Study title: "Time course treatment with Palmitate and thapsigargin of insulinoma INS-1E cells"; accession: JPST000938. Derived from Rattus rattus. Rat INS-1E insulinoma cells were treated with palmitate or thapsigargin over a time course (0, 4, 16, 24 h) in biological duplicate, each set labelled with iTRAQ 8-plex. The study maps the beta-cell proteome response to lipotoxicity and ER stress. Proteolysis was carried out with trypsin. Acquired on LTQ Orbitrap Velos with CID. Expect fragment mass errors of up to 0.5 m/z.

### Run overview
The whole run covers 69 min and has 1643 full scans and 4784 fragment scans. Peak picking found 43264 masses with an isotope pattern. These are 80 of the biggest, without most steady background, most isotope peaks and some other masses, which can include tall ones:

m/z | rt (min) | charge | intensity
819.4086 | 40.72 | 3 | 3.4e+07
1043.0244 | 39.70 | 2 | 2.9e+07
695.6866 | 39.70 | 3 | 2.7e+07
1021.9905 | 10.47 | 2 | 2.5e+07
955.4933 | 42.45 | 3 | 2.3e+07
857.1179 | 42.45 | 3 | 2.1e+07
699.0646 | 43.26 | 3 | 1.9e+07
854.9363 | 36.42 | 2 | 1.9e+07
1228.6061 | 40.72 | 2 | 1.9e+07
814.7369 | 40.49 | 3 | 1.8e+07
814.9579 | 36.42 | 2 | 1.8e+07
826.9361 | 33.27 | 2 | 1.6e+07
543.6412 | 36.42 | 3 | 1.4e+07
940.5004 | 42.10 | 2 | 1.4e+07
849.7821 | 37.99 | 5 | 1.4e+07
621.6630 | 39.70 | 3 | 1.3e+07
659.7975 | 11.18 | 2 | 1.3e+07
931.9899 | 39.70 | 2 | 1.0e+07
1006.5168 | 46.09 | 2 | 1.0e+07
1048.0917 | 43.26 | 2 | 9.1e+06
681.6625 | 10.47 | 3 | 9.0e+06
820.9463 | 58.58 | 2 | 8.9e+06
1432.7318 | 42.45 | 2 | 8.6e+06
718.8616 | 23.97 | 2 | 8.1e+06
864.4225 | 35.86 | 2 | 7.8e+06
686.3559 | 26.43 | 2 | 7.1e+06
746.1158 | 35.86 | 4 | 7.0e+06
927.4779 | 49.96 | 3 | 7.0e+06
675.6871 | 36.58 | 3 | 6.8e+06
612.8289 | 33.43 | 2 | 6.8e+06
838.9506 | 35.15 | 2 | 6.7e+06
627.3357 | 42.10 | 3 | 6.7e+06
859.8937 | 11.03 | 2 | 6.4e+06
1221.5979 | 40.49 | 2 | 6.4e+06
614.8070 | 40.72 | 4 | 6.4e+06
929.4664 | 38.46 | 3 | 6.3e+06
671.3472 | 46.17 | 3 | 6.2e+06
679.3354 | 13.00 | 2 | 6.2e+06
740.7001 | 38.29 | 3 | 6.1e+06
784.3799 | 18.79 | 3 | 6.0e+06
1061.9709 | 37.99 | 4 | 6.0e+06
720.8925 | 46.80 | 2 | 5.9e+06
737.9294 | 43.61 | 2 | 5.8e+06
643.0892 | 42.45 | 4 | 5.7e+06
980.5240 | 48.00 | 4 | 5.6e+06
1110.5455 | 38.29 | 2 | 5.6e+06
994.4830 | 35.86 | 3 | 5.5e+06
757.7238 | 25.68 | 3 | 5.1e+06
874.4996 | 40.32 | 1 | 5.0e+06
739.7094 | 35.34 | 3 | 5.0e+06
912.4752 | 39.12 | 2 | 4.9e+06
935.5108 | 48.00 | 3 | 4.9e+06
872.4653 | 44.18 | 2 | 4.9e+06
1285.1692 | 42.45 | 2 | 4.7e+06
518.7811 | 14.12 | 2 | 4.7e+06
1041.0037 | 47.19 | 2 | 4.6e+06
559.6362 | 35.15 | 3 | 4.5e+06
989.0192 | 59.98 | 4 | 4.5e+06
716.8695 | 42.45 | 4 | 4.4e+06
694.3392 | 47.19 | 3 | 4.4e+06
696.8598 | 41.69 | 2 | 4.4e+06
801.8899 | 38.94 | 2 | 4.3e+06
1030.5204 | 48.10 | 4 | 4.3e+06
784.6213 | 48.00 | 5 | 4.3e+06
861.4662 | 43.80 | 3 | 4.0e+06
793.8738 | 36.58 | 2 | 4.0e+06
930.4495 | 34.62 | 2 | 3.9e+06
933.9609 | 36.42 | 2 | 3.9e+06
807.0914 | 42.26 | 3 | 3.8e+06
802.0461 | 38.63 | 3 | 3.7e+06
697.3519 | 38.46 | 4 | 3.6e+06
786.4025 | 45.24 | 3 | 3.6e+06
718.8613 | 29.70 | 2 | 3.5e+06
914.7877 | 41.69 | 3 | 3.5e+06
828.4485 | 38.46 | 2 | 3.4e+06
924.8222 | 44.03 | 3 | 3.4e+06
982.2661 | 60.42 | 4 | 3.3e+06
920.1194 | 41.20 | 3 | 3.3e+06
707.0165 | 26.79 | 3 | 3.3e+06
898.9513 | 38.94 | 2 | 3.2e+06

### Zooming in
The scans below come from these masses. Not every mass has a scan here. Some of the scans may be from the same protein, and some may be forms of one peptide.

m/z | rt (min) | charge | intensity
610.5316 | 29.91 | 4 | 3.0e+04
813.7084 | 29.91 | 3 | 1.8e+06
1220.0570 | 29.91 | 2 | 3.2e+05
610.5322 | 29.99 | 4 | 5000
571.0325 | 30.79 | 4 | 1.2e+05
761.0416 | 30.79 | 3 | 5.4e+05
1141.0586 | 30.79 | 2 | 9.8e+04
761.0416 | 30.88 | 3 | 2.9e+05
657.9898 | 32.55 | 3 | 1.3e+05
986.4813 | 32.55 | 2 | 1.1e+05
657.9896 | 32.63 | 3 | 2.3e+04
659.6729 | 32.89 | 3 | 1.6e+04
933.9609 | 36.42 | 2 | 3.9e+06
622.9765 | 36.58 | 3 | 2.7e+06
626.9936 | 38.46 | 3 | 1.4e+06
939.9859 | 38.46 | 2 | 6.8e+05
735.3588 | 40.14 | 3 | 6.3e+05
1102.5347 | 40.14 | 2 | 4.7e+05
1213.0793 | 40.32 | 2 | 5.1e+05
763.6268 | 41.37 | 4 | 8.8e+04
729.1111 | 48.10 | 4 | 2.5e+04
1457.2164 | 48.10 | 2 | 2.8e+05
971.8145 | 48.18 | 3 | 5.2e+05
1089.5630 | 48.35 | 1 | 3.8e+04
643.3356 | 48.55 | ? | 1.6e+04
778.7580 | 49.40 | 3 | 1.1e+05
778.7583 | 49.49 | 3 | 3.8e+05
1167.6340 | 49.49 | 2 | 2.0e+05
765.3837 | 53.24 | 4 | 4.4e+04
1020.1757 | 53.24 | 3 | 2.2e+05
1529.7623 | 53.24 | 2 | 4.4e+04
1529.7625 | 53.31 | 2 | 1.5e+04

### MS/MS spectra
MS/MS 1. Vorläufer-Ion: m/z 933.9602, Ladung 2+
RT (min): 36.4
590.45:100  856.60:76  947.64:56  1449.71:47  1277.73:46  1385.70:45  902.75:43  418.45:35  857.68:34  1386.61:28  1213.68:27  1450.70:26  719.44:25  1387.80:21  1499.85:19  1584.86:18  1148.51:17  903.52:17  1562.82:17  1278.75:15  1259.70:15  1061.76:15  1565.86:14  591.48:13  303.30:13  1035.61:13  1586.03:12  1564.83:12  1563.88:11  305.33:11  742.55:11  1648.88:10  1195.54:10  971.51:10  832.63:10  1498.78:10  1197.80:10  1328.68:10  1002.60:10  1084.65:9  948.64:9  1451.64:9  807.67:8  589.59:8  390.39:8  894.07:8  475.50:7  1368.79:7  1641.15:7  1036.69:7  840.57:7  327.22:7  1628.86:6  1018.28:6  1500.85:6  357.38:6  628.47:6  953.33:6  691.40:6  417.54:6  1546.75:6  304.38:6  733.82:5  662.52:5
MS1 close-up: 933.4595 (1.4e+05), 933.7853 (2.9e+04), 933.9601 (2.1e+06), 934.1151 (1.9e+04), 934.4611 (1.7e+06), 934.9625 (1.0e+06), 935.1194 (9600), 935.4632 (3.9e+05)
Ions assigned:
m/z 303.30: y2
m/z 390.39: a1
m/z 418.45: b1
m/z 475.50: b2
m/z 590.45: b3
m/z 591.48: b3 isotope
m/z 691.40: a4
m/z 719.44: b4
m/z 832.63: b5
m/z 947.64: b6
m/z 948.64: b6 isotope
m/z 1035.61: y8
m/z 1036.69: y8 isotope
m/z 1061.76: b7
m/z 1148.51: y9
m/z 1259.70: y10-H2O
m/z 1277.73: y10
m/z 1278.75: y10 isotope
m/z 1449.71: y12
m/z 1450.70: y12 isotope
m/z 1546.75: b11-H2O
Proposed peptide: [iTRAQ8plex]-IGDELDNNM[Oxidation]ELQR (99%)
From: Apoptosis regulator BAX (rCG_54570, A6JB36, Rattus norvegicus)

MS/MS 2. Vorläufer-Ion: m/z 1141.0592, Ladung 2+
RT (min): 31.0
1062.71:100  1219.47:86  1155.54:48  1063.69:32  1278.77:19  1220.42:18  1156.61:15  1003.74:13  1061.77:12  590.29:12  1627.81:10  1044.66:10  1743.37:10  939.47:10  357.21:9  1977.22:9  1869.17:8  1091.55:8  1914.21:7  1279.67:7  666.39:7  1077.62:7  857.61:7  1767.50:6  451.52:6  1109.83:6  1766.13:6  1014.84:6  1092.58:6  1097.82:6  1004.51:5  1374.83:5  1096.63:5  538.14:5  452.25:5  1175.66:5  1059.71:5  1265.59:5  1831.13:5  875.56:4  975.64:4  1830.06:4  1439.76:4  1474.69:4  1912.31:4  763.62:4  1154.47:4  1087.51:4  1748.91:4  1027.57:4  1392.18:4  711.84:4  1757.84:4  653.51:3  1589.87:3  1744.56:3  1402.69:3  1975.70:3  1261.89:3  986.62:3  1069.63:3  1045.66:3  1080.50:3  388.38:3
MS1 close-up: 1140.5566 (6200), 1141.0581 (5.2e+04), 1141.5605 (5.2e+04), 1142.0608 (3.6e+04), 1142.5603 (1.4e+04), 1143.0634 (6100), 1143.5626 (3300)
Ions assigned:
m/z 451.52: y1
m/z 452.25: b1
m/z 666.39: y4
m/z 1044.66: y8-H2O
m/z 1062.71: y8
m/z 1063.69: y8 isotope
m/z 1219.47: b8
m/z 1220.42: b8 isotope
m/z 1278.77: y10
m/z 1279.67: y10 isotope
m/z 1474.69: a11
m/z 1627.81: y13
Proposed peptide: [iTRAQ8plex]-M[Oxidation]SDSM[Oxidation]DTDPSVLGASK[iTRAQ8plex] (90%)
From: Ras-related protein Rab-3B (Rab3b, Q63941, Rattus norvegicus)

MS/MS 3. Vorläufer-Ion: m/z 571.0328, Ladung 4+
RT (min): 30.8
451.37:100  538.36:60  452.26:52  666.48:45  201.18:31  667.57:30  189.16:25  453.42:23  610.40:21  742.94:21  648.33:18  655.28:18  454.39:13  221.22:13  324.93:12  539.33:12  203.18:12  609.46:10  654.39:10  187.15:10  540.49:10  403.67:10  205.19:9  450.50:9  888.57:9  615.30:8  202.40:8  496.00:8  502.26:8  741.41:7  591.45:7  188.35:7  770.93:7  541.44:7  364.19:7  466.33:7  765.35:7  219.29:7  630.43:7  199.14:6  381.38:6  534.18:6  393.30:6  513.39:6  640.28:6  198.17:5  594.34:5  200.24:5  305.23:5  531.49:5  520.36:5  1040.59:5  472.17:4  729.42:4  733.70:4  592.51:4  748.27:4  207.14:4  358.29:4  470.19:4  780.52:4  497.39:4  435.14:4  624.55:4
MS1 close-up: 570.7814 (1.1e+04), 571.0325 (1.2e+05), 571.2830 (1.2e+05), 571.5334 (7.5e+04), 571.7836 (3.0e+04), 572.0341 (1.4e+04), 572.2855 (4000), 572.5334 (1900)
Ions assigned:
m/z 305.23: y3 2+
m/z 451.37: y1
m/z 520.36: y2-H2O
m/z 538.36: y2
m/z 591.45: y3-H2O
m/z 609.46: y3
m/z 610.40: b8 2+
m/z 654.39: b3
m/z 666.48: y4
m/z 741.41: b4
m/z 742.94: b11-H2O 2+
m/z 770.93: y12 2+
m/z 888.57: b5
Proposed peptide: [iTRAQ8plex]-M[Oxidation]SDSM[Oxidation]DTDPSVLGASK[iTRAQ8plex] (99%)
From: Ras-related protein Rab-3B (Rab3b, Q63941, Rattus norvegicus)

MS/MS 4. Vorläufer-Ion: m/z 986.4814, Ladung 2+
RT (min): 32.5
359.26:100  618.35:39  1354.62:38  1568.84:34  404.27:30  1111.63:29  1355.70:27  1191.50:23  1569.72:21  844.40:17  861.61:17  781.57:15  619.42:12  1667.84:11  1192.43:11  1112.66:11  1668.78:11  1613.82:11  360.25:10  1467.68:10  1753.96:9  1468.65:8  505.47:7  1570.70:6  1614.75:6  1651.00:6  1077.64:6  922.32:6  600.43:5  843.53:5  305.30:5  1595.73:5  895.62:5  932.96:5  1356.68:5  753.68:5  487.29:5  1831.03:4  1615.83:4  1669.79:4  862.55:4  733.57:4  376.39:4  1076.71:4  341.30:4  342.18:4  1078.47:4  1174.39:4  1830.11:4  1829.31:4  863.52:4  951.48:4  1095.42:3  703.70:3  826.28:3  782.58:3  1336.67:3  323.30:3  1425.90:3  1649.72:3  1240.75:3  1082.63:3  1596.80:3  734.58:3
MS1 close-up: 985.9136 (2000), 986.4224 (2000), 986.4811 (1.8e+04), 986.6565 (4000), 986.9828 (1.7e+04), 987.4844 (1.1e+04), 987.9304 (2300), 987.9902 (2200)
Ions assigned:
m/z 341.30: y3-H2O
m/z 342.18: y3-NH3
m/z 359.26: y3
m/z 360.25: y3 isotope
m/z 376.39: a1
m/z 404.27: b1
m/z 487.29: b2-H2O
m/z 505.47: b2
m/z 618.35: y6
m/z 619.42: y6 isotope
m/z 753.68: a4
m/z 781.57: b4
m/z 782.58: b4 isotope
m/z 843.53: y8-H2O
m/z 844.40: y8-NH3
m/z 861.61: y8
m/z 862.55: y8 isotope
m/z 895.62: b5
m/z 1077.64: y10
m/z 1078.47: y10 isotope
m/z 1111.63: b7
m/z 1112.66: b7 isotope
m/z 1191.50: y11
m/z 1192.43: y11 isotope
m/z 1354.62: y12
m/z 1355.70: y12 isotope
m/z 1467.68: y13
m/z 1468.65: y13 isotope
m/z 1568.84: y14
m/z 1569.72: y14 isotope
m/z 1595.73: b12-H2O
m/z 1613.82: b12
m/z 1614.75: b12 isotope
Proposed peptide: [iTRAQ8plex]-VTLYNTDQDGSDSPR (99%)
From: Forkhead box J3 (Foxj3, A0ABK0LWJ7, Rattus norvegicus)

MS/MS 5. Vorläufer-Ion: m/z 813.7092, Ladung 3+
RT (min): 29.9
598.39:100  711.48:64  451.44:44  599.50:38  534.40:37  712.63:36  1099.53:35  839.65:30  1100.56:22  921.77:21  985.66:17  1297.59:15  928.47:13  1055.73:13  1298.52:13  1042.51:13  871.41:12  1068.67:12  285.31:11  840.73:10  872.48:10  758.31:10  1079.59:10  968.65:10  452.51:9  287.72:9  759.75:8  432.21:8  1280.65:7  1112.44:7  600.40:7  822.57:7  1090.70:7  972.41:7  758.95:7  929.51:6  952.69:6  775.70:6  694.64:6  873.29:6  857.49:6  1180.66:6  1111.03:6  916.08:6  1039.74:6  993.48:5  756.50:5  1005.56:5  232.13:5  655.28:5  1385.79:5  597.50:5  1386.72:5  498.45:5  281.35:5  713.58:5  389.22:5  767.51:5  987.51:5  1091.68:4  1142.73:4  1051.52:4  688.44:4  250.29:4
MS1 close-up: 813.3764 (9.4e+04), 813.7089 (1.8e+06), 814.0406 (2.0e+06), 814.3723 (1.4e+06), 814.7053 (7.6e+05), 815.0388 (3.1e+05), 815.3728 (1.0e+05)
Ions assigned:
m/z 432.21: b4-NH3
m/z 451.44: y1
m/z 452.51: y1 isotope
m/z 598.39: y2
m/z 599.50: y2 isotope
m/z 711.48: y3
m/z 712.63: y3 isotope
m/z 756.50: y12 2+
m/z 758.31: b7
m/z 822.57: y4-NH3
m/z 839.65: y4
m/z 840.73: y4 isotope
m/z 871.41: b8
m/z 921.77: b19 2+
m/z 928.47: b9
m/z 929.51: b9 isotope
m/z 968.65: y5
m/z 1039.74: y18 2+
m/z 1042.51: b11
m/z 1055.73: y6
m/z 1099.53: b12
m/z 1100.56: b12 isotope
m/z 1142.73: y7
m/z 1297.59: b14
m/z 1298.52: b14 isotope
Proposed peptide: [Acetyl]-M[Oxidation]DGSGDHLGGGGPTSSEQIM[Oxidation]K[iTRAQ8plex] (99%)
From: Apoptosis regulator BAX (rCG_54570, A6JB36, Rattus norvegicus)

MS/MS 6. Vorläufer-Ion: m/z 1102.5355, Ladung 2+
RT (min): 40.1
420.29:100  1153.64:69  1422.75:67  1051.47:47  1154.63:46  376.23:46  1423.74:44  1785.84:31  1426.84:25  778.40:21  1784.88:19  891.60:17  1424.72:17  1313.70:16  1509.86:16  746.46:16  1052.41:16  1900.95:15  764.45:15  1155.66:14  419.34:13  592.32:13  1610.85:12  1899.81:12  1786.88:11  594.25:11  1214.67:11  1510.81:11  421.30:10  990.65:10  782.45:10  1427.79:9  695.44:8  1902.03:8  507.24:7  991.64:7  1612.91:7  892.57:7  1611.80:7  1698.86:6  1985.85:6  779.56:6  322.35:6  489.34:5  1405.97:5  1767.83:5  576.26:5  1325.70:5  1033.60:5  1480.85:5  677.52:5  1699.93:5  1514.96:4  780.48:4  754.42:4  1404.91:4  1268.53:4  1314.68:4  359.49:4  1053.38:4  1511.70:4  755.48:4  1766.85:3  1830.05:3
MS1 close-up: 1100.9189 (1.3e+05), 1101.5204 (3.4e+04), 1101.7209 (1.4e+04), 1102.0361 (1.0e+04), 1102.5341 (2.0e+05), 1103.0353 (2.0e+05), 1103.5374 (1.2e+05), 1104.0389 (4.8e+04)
Ions assigned:
m/z 376.23: y3
m/z 420.29: b1
m/z 421.30: b1 isotope
m/z 489.34: b2-H2O
m/z 507.24: b2
m/z 576.26: b3-H2O
m/z 592.32: y5
m/z 594.25: b3
m/z 677.52: b4-H2O
m/z 695.44: b4
m/z 746.46: y14-H2O 2+
m/z 754.42: a5
m/z 764.45: b5-H2O
m/z 778.40: y7
m/z 779.56: y7 isotope
m/z 782.45: b5
m/z 891.60: y8
m/z 892.57: y8 isotope
m/z 990.65: y9
m/z 991.64: y9 isotope
m/z 1033.60: b8-H2O
m/z 1051.47: b8
m/z 1052.41: b8 isotope
m/z 1153.64: y10
m/z 1154.63: y10 isotope
m/z 1214.67: b9
m/z 1268.53: y11
m/z 1313.70: b10
m/z 1314.68: b10 isotope
m/z 1325.70: y12
m/z 1422.75: y13
m/z 1423.74: y13 isotope
m/z 1426.84: b11
m/z 1427.79: b11 isotope
m/z 1509.86: y14
m/z 1510.81: y14 isotope
m/z 1610.85: y15
m/z 1611.80: y15 isotope
m/z 1699.93: b14
m/z 1766.85: y17-H2O
m/z 1767.83: y17-NH3
m/z 1784.88: y17
Proposed peptide: [iTRAQ8plex]-DSSTSPGDYVLSVSENSR (99%)
From: Adapter molecule crk (Crk, Q63768, Rattus norvegicus)

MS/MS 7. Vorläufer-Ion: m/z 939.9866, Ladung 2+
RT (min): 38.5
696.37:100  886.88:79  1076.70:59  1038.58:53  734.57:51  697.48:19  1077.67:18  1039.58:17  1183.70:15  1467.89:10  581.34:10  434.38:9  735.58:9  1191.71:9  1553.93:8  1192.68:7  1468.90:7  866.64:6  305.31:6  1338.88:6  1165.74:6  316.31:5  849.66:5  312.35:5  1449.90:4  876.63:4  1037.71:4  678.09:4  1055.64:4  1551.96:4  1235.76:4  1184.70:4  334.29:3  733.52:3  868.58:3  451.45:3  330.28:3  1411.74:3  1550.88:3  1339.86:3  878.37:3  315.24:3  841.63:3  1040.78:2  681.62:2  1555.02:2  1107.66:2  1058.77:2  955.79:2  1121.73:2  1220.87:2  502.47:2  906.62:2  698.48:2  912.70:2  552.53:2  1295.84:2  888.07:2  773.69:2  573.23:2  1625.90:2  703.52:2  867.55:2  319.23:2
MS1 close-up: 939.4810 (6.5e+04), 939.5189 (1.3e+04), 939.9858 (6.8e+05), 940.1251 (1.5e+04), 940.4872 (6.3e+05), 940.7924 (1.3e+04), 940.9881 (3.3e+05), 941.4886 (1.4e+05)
Ions assigned:
m/z 434.38: y1-NH3
m/z 451.45: y1
m/z 581.34: b2
m/z 696.37: b3
m/z 868.58: b5
m/z 912.70: y5
m/z 1183.70: y8
m/z 1184.70: y8 isotope
m/z 1411.74: b10-NH3
Proposed peptide: [iTRAQ8plex]-FEDATVQSDMK[iTRAQ8plex] (85%); else none of these (15%)
From: Heat shock-related 70 kDa protein 2 (Hspa2, P14659, Rattus norvegicus)

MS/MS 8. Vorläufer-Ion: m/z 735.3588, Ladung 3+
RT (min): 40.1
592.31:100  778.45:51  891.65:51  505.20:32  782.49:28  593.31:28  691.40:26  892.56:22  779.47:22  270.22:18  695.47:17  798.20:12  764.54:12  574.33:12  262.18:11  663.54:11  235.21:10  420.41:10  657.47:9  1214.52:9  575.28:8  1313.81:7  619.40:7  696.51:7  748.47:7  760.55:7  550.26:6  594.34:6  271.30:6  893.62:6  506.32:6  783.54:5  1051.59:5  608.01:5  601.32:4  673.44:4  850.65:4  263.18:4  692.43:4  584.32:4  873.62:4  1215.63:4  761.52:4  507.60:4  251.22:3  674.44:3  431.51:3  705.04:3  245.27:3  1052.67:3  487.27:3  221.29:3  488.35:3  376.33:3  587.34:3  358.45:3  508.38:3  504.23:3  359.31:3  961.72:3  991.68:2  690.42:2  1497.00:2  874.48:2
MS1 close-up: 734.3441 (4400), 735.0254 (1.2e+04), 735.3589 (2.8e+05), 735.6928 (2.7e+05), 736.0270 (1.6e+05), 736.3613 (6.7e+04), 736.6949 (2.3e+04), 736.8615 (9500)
Same neutral mass as scan 6, in a different charge state and at about the same time. Shared peaks include scan 6's b5, b8, b9, b10, y3, y5, y7 and y8.
Ions assigned:
m/z 262.18: y2
m/z 376.33: y3
m/z 420.41: b1
m/z 505.20: y4
m/z 506.32: y4 isotope
m/z 574.33: y5-H2O
m/z 592.31: y5
m/z 593.31: y5 isotope
m/z 608.01: b9 2+
m/z 657.47: b10 2+
m/z 663.54: y12 2+
m/z 673.44: y6-H2O
m/z 691.40: y6
m/z 692.43: y6 isotope
m/z 695.47: b4
m/z 696.51: b4 isotope
m/z 705.04: b11-H2O 2+
m/z 748.47: b12-H2O 2+
m/z 764.54: b5-H2O
m/z 778.45: y7
m/z 779.47: y7 isotope
m/z 782.49: b5
m/z 783.54: b5 isotope
m/z 798.20: b13-H2O 2+
m/z 850.65: b14 2+
m/z 891.65: y8
m/z 892.56: y8 isotope
m/z 1051.59: b8
m/z 1052.67: b8 isotope
m/z 1214.52: b9
m/z 1215.63: b9 isotope
m/z 1313.81: b10
Proposed peptide: [iTRAQ8plex]-DSSTSPGDYVLSVSENSR (99%)
From: Adapter molecule crk (Crk, Q63768, Rattus norvegicus)

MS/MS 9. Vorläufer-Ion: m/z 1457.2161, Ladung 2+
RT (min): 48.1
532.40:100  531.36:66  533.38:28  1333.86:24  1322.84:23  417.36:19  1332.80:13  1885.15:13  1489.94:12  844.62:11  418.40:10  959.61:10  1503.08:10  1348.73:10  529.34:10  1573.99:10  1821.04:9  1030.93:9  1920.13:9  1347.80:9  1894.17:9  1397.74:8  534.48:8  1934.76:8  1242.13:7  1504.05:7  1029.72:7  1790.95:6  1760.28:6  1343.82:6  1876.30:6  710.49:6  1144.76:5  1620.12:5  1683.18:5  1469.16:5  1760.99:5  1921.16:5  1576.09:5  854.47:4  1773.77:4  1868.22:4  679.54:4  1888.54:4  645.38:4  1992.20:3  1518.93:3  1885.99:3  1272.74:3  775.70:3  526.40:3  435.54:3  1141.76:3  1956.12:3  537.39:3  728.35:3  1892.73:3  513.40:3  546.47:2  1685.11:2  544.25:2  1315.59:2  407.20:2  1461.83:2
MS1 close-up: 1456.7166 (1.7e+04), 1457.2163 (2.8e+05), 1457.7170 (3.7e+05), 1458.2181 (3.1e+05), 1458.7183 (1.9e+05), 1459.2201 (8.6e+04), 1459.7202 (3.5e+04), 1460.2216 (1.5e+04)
Ions assigned:
m/z 417.36: y3
m/z 513.40: y4-H2O
m/z 531.36: y4
m/z 532.40: b2
m/z 533.38: b2 isotope
m/z 844.62: y7
m/z 1029.72: y9
m/z 1144.76: y10
m/z 1322.84: b9-H2O
m/z 1332.80: y12
m/z 1503.08: y14
m/z 1504.05: y14 isotope
m/z 1573.99: y15
m/z 1885.15: b15
m/z 1885.99: b15 isotope
m/z 1920.13: y18
m/z 1921.16: y18 isotope
m/z 1956.12: b16
Proposed peptide: [iTRAQ8plex]-LNEDM[Oxidation]AC[Carbamidomethyl]SVAGITSDANVLTNELR (99%)
From: Proteasome subunit alpha type-4 (Psma4, P21670, Rattus norvegicus)

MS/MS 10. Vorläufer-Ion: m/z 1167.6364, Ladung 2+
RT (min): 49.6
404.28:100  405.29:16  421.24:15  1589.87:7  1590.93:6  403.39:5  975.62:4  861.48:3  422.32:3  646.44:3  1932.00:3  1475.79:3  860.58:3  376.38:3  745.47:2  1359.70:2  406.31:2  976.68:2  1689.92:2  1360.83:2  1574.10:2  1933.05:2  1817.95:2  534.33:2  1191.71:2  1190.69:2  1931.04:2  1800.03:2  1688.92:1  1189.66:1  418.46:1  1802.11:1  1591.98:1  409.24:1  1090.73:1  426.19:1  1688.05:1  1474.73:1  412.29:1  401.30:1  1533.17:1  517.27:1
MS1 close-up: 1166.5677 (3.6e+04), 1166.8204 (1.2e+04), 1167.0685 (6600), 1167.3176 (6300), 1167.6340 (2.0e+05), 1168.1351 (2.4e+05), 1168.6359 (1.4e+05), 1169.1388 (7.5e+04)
Ions assigned:
m/z 376.38: a1
m/z 403.39: y3-H2O
m/z 404.28: b1
m/z 405.29: b1 isotope
m/z 421.24: y3
m/z 422.32: y3 isotope
m/z 534.33: y4
m/z 646.44: b3
m/z 745.47: b4
m/z 860.58: y7
m/z 975.62: y8
m/z 976.68: y8 isotope
m/z 1359.70: b10
m/z 1360.83: b10 isotope
m/z 1474.73: b11
m/z 1589.87: y14
m/z 1590.93: y14 isotope
Proposed peptide: [iTRAQ8plex]-VIEVGNNDVDDVNIIVFR (99%)
From: Nodal modulator 1 (Nomo1, D3ZSA9, Rattus norvegicus)

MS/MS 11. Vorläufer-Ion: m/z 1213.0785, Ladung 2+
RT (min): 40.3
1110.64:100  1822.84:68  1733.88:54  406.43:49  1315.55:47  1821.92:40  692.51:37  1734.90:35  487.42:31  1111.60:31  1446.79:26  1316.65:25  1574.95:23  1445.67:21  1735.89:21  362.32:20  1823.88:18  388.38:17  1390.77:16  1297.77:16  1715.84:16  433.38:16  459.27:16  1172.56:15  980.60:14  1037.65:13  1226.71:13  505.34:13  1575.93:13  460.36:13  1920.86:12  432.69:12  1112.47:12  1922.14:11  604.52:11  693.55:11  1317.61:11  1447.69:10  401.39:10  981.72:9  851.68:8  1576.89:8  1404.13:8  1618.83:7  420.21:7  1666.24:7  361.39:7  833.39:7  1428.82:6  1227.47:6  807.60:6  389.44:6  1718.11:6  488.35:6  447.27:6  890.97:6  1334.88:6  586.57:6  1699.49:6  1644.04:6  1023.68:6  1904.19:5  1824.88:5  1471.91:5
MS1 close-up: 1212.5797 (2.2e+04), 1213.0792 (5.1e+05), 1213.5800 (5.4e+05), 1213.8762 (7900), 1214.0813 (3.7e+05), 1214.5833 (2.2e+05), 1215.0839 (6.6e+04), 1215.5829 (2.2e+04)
Ions assigned:
m/z 401.39: y3
m/z 406.43: b1
m/z 487.42: b2-H2O
m/z 488.35: b2-H2O isotope
m/z 505.34: b2
m/z 586.57: b3-H2O
m/z 604.52: b3
m/z 692.51: y5
m/z 693.55: y5 isotope
m/z 807.60: y6
m/z 833.39: b5-H2O
m/z 851.68: b5
m/z 980.60: b6
m/z 981.72: b6 isotope
m/z 1023.68: y8
m/z 1037.65: b7
m/z 1110.64: y9
m/z 1111.60: y9 isotope
m/z 1172.56: a8
m/z 1297.77: b9-H2O
m/z 1315.55: b9
m/z 1316.65: b9 isotope
m/z 1428.82: y12-NH3
m/z 1445.67: y12
m/z 1471.91: b11-H2O
m/z 1574.95: y13
m/z 1575.93: y13 isotope
m/z 1618.83: b12
m/z 1715.84: b13-H2O
m/z 1733.88: b13
m/z 1821.92: y15
m/z 1920.86: y16
Proposed peptide: [iTRAQ8plex]-TVVSC[Carbamidomethyl]EGYDSSEDQYILR (99%)
From: Store-operated calcium entry-associated regulatory factor (Saraf, Q6AYN2, Rattus norvegicus)

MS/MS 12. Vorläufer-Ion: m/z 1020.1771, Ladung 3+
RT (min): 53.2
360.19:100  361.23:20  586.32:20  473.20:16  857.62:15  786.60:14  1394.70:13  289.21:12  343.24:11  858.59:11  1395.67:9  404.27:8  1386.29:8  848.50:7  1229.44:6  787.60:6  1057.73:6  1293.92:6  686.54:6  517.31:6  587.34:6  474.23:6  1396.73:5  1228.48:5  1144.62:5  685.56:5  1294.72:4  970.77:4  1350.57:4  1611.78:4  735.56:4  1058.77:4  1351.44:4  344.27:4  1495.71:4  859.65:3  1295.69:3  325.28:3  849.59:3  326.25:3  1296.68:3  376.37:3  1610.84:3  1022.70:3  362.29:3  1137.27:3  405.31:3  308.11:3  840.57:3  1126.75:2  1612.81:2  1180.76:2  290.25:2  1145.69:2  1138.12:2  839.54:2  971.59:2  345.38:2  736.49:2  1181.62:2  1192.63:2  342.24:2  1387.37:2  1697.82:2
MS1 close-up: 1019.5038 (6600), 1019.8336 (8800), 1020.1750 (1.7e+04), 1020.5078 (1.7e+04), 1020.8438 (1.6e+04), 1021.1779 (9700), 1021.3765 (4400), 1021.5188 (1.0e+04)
Ions assigned:
m/z 289.21: y2
m/z 342.24: y3-H2O
m/z 343.24: y6 2+ or y3-NH3
m/z 360.19: y3
m/z 361.23: y3 isotope
m/z 376.37: a1
m/z 404.27: b1
m/z 405.31: b1 isotope
m/z 473.20: y4
m/z 474.23: y4 isotope
m/z 517.31: b2
m/z 586.32: y5
m/z 587.34: y5 isotope
m/z 685.56: y6
m/z 735.56: b3
m/z 736.49: b3 isotope
m/z 786.60: y7
m/z 787.60: y7 isotope
m/z 839.54: y8-H2O
m/z 848.50: b4
m/z 857.62: y8
m/z 1057.73: y10
m/z 1058.77: y10 isotope
m/z 1126.75: y11-H2O
m/z 1144.62: y11
m/z 1145.69: y11 isotope
m/z 1394.70: b9
m/z 1395.67: b9 isotope
m/z 1495.71: b10
m/z 1610.84: b11
m/z 1697.82: b12
Proposed peptide: [iTRAQ8plex]-VLW[Dioxidation]LGDC[Carbamidomethyl]DVTDSGC[Carbamidomethyl]SSLATVLLANR (90%)
From: Ribonuclease inhibitor (Rnh1, P29315, Rattus norvegicus)

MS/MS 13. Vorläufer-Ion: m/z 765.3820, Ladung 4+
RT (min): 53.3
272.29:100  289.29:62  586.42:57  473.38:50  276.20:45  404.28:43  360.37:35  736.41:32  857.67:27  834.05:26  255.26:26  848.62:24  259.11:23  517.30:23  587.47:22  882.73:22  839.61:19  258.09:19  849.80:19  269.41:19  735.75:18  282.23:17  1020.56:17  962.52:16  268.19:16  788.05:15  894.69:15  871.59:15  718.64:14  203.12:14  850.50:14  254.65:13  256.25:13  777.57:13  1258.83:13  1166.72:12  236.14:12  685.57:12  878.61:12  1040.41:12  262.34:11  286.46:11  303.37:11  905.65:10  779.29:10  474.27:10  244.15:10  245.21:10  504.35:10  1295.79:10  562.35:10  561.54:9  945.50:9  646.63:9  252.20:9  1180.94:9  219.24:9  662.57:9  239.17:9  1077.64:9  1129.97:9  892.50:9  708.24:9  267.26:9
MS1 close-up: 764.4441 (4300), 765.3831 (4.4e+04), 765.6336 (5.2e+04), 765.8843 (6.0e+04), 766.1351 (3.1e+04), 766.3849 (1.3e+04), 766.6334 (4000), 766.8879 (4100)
Same neutral mass as scan 12, in a different charge state and at about the same time. Recurring here: scan 12's b2, b4, y2, y3, y4, y5, y6 and y8.
Ions assigned:
m/z 272.29: y2-NH3
m/z 289.29: y2
m/z 360.37: y3
m/z 404.28: b1
m/z 473.38: y4
m/z 474.27: y4 isotope
m/z 517.30: b2
m/z 586.42: y5
m/z 587.47: y5 isotope
m/z 685.57: y6
m/z 839.61: y8-H2O
m/z 848.62: b4
m/z 857.67: y8
m/z 882.73: y17 2+
m/z 905.65: b5
m/z 1077.64: y20 2+
m/z 1295.79: b8
Proposed peptide: [iTRAQ8plex]-VLW[Dioxidation]LGDC[Carbamidomethyl]DVTDSGC[Carbamidomethyl]SSLATVLLANR (90%)
From: Ribonuclease inhibitor (Rnh1, P29315, Rattus norvegicus)

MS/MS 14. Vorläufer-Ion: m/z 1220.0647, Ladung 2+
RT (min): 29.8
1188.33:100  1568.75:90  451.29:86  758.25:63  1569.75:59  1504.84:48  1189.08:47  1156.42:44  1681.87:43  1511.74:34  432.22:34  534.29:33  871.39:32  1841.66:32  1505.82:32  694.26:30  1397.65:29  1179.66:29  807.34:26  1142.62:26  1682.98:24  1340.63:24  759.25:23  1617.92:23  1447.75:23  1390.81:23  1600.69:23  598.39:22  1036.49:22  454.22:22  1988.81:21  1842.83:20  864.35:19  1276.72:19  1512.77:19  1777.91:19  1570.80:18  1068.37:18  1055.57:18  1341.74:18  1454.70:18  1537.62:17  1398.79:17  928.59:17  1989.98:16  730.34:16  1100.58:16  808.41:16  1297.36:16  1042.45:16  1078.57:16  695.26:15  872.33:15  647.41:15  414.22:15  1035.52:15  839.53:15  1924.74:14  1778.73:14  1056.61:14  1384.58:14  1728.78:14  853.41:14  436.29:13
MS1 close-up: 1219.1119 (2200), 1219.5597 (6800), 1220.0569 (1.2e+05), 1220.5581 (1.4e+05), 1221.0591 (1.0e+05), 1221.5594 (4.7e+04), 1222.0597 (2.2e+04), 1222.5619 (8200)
The same neutral mass as scan 5, in a different charge state and at about the same time. Recurring here: that scan's b8, b11, b14, y1, y2, y4, y6 and y7.
Ions assigned:
m/z 451.29: y1
m/z 598.39: y2
m/z 758.25: b7
m/z 759.25: b7 isotope
m/z 839.53: y4
m/z 853.41: b8-H2O
m/z 871.39: b8
m/z 872.33: b8 isotope
m/z 1042.45: b11
m/z 1055.57: y6
m/z 1056.61: y6 isotope
m/z 1142.62: y7
m/z 1297.36: b14
m/z 1340.63: y9
m/z 1341.74: y9 isotope
m/z 1384.58: b15
m/z 1397.65: y10
m/z 1398.79: y10 isotope
m/z 1454.70: y11
m/z 1511.74: y12
m/z 1512.77: y12 isotope
m/z 1568.75: y13
m/z 1569.75: y13 isotope
m/z 1600.69: b17
m/z 1681.87: y14
m/z 1682.98: y14 isotope
m/z 1728.78: b18
m/z 1841.66: b19
m/z 1842.83: b19 isotope
m/z 1988.81: b20
m/z 1989.98: b20 isotope
Proposed peptide: [Acetyl]-M[Oxidation]DGSGDHLGGGGPTSSEQIM[Oxidation]K[iTRAQ8plex] (90%)
From: Apoptosis regulator BAX (rCG_54570, A6JB36, Rattus norvegicus)

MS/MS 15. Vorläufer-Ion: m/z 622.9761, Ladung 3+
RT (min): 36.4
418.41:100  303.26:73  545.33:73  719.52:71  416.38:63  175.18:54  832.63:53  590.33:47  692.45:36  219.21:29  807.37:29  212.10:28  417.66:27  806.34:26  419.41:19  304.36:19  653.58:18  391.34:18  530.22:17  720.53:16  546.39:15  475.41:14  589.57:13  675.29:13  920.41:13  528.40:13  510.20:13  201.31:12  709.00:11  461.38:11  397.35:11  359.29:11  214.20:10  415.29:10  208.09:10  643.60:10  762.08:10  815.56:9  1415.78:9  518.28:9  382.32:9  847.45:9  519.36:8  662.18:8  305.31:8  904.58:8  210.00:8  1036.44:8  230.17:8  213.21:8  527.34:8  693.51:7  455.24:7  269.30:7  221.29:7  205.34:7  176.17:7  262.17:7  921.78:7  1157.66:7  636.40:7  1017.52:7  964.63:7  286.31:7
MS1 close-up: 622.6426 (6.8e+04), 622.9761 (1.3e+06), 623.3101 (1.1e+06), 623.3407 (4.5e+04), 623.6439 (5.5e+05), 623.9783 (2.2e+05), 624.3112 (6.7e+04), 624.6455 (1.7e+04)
Same neutral mass as scan 1, at another charge and at about the same time. The peaks in common include scan 1's b1, b2, b3, b4, b5 and y2.
Ions assigned:
m/z 175.18: y1
m/z 286.31: y2-NH3
m/z 303.26: y2
m/z 416.38: y3
m/z 418.41: b1
m/z 419.41: b1 isotope
m/z 475.41: b2
m/z 518.28: y8 2+
m/z 527.34: y4-H2O
m/z 528.40: y4-NH3
m/z 545.33: y4
m/z 546.39: y4 isotope
m/z 590.33: b3
m/z 662.18: b9 2+
m/z 692.45: y5
m/z 693.51: y5 isotope
m/z 719.52: b4
m/z 720.53: b4 isotope
m/z 806.34: y6
m/z 832.63: b5
m/z 920.41: y7
m/z 1017.52: y8-H2O
m/z 1157.66: b8-H2O
Proposed peptide: [iTRAQ8plex]-IGDELDNNM[Oxidation]ELQR (99%)
From: Apoptosis regulator BAX (rCG_54570, A6JB36, Rattus norvegicus)

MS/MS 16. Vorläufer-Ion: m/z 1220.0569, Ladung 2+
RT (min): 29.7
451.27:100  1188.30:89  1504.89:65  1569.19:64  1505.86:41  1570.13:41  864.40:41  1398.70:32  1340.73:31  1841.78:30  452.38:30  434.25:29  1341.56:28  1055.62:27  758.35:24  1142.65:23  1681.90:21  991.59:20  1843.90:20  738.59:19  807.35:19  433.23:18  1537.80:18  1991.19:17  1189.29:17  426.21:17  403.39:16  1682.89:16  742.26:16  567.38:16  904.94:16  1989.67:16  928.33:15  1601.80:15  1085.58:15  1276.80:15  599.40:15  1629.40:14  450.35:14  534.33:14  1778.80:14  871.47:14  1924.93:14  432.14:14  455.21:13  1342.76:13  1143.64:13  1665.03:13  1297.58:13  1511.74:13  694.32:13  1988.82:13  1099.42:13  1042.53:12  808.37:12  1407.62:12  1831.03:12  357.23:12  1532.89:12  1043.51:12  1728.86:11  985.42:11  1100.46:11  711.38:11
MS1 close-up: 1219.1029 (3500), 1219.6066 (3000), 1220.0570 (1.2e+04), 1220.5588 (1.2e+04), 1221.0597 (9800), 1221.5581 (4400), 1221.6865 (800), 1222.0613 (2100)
Same neutral mass as scan 5, in a different charge state and at about the same time. Recurring here: scan 5's b9, b11, b12, b14, y1, y3, y6 and y7.
Ions assigned:
m/z 432.14: b4-NH3
m/z 434.25: y1-NH3
m/z 451.27: y1
m/z 452.38: y1 isotope
m/z 711.38: y3
m/z 758.35: b7
m/z 871.47: b8
m/z 928.33: b9
m/z 985.42: b10
m/z 1042.53: b11
m/z 1055.62: y6
m/z 1099.42: b12
m/z 1142.65: y7
m/z 1143.64: y7 isotope
m/z 1297.58: b14
m/z 1340.73: y9
m/z 1341.56: y9 isotope
m/z 1511.74: y12
m/z 1681.90: y14
m/z 1682.89: y14 isotope
m/z 1728.86: b18
m/z 1841.78: b19
m/z 1988.82: b20
m/z 1989.67: b20 isotope
Proposed peptide: [Acetyl]-M[Oxidation]DGSGDHLGGGGPTSSEQIM[Oxidation]K[iTRAQ8plex] (98%)
From: Apoptosis regulator BAX (rCG_54570, A6JB36, Rattus norvegicus)

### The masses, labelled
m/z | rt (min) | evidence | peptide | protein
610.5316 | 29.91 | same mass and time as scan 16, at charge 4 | [Acetyl]-M[Oxidation]DGSGDHLGGGGPTSSEQIM[Oxidation]K[iTRAQ8plex] | Apoptosis regulator BAX (A6JB36)
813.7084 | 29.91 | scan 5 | [Acetyl]-M[Oxidation]DGSGDHLGGGGPTSSEQIM[Oxidation]K[iTRAQ8plex] | Apoptosis regulator BAX (A6JB36)
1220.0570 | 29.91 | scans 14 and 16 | [Acetyl]-M[Oxidation]DGSGDHLGGGGPTSSEQIM[Oxidation]K[iTRAQ8plex] | Apoptosis regulator BAX (A6JB36)
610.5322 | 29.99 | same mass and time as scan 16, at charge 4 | [Acetyl]-M[Oxidation]DGSGDHLGGGGPTSSEQIM[Oxidation]K[iTRAQ8plex] | Apoptosis regulator BAX (A6JB36)
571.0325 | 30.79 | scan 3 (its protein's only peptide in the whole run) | [iTRAQ8plex]-M[Oxidation]SDSM[Oxidation]DTDPSVLGASK[iTRAQ8plex] | Rab3b (rests on one peptide)
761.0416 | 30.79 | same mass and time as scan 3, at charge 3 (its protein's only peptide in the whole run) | [iTRAQ8plex]-M[Oxidation]SDSM[Oxidation]DTDPSVLGASK[iTRAQ8plex] | Rab3b (rests on one peptide)
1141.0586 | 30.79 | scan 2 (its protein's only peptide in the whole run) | [iTRAQ8plex]-M[Oxidation]SDSM[Oxidation]DTDPSVLGASK[iTRAQ8plex] | Rab3b (rests on one peptide)
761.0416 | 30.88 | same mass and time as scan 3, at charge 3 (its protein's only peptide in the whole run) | [iTRAQ8plex]-M[Oxidation]SDSM[Oxidation]DTDPSVLGASK[iTRAQ8plex] | Rab3b (rests on one peptide)
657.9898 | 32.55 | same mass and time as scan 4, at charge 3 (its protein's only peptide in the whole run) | [iTRAQ8plex]-VTLYNTDQDGSDSPR | Foxj3 (rests on one peptide)
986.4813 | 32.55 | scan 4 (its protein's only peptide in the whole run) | [iTRAQ8plex]-VTLYNTDQDGSDSPR | Foxj3 (rests on one peptide)
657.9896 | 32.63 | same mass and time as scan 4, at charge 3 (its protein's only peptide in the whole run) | [iTRAQ8plex]-VTLYNTDQDGSDSPR | Foxj3 (rests on one peptide)
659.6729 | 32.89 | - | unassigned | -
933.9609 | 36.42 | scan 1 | [iTRAQ8plex]-IGDELDNNM[Oxidation]ELQR | Apoptosis regulator BAX (A6JB36)
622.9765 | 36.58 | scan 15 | [iTRAQ8plex]-IGDELDNNM[Oxidation]ELQR | Apoptosis regulator BAX (A6JB36)
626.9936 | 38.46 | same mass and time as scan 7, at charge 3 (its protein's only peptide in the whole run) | [iTRAQ8plex]-FEDATVQSDMK[iTRAQ8plex] | Hspa2 (rests on one peptide)
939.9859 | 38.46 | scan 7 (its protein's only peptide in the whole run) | [iTRAQ8plex]-FEDATVQSDMK[iTRAQ8plex] | Hspa2 (rests on one peptide)
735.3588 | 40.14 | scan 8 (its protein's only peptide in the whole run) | [iTRAQ8plex]-DSSTSPGDYVLSVSENSR | Crk (rests on one peptide)
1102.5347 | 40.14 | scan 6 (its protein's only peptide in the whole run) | [iTRAQ8plex]-DSSTSPGDYVLSVSENSR | Crk (rests on one peptide)
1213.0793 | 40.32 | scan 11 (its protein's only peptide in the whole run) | [iTRAQ8plex]-TVVSC[Carbamidomethyl]EGYDSSEDQYILR | Saraf (rests on one peptide)
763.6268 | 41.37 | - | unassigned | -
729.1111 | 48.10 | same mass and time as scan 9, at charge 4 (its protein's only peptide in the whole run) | [iTRAQ8plex]-LNEDM[Oxidation]AC[Carbamidomethyl]SVAGITSDANVLTNELR | Psma4 (rests on one peptide)
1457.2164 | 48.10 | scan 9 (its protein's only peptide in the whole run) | [iTRAQ8plex]-LNEDM[Oxidation]AC[Carbamidomethyl]SVAGITSDANVLTNELR | Psma4 (rests on one peptide)
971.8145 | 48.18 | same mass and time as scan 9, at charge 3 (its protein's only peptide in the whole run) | [iTRAQ8plex]-LNEDM[Oxidation]AC[Carbamidomethyl]SVAGITSDANVLTNELR | Psma4 (rests on one peptide)
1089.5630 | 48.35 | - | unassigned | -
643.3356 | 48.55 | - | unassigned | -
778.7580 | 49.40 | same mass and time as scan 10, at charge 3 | [iTRAQ8plex]-VIEVGNNDVDDVNIIVFR | Nomo1
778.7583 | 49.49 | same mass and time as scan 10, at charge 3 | [iTRAQ8plex]-VIEVGNNDVDDVNIIVFR | Nomo1
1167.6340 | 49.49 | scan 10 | [iTRAQ8plex]-VIEVGNNDVDDVNIIVFR | Nomo1
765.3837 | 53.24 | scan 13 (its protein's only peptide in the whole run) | [iTRAQ8plex]-VLW[Dioxidation]LGDC[Carbamidomethyl]DVTDSGC[Carbamidomethyl]SSLATVLLANR | Rnh1 (rests on one peptide)
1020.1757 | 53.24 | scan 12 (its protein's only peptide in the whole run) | [iTRAQ8plex]-VLW[Dioxidation]LGDC[Carbamidomethyl]DVTDSGC[Carbamidomethyl]SSLATVLLANR | Rnh1 (rests on one peptide)
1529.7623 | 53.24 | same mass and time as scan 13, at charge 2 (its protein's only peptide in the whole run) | [iTRAQ8plex]-VLW[Dioxidation]LGDC[Carbamidomethyl]DVTDSGC[Carbamidomethyl]SSLATVLLANR | Rnh1 (rests on one peptide)
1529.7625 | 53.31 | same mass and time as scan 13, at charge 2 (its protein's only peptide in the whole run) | [iTRAQ8plex]-VLW[Dioxidation]LGDC[Carbamidomethyl]DVTDSGC[Carbamidomethyl]SSLATVLLANR | Rnh1 (rests on one peptide)

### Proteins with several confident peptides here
- Scans 1, 5, 14, 15 and 16: 2 peptides of Apoptosis regulator BAX (rCG_54570, A6JB36, Rattus norvegicus). These scans cover residues 1-21 and 66-78 of its 167 residues.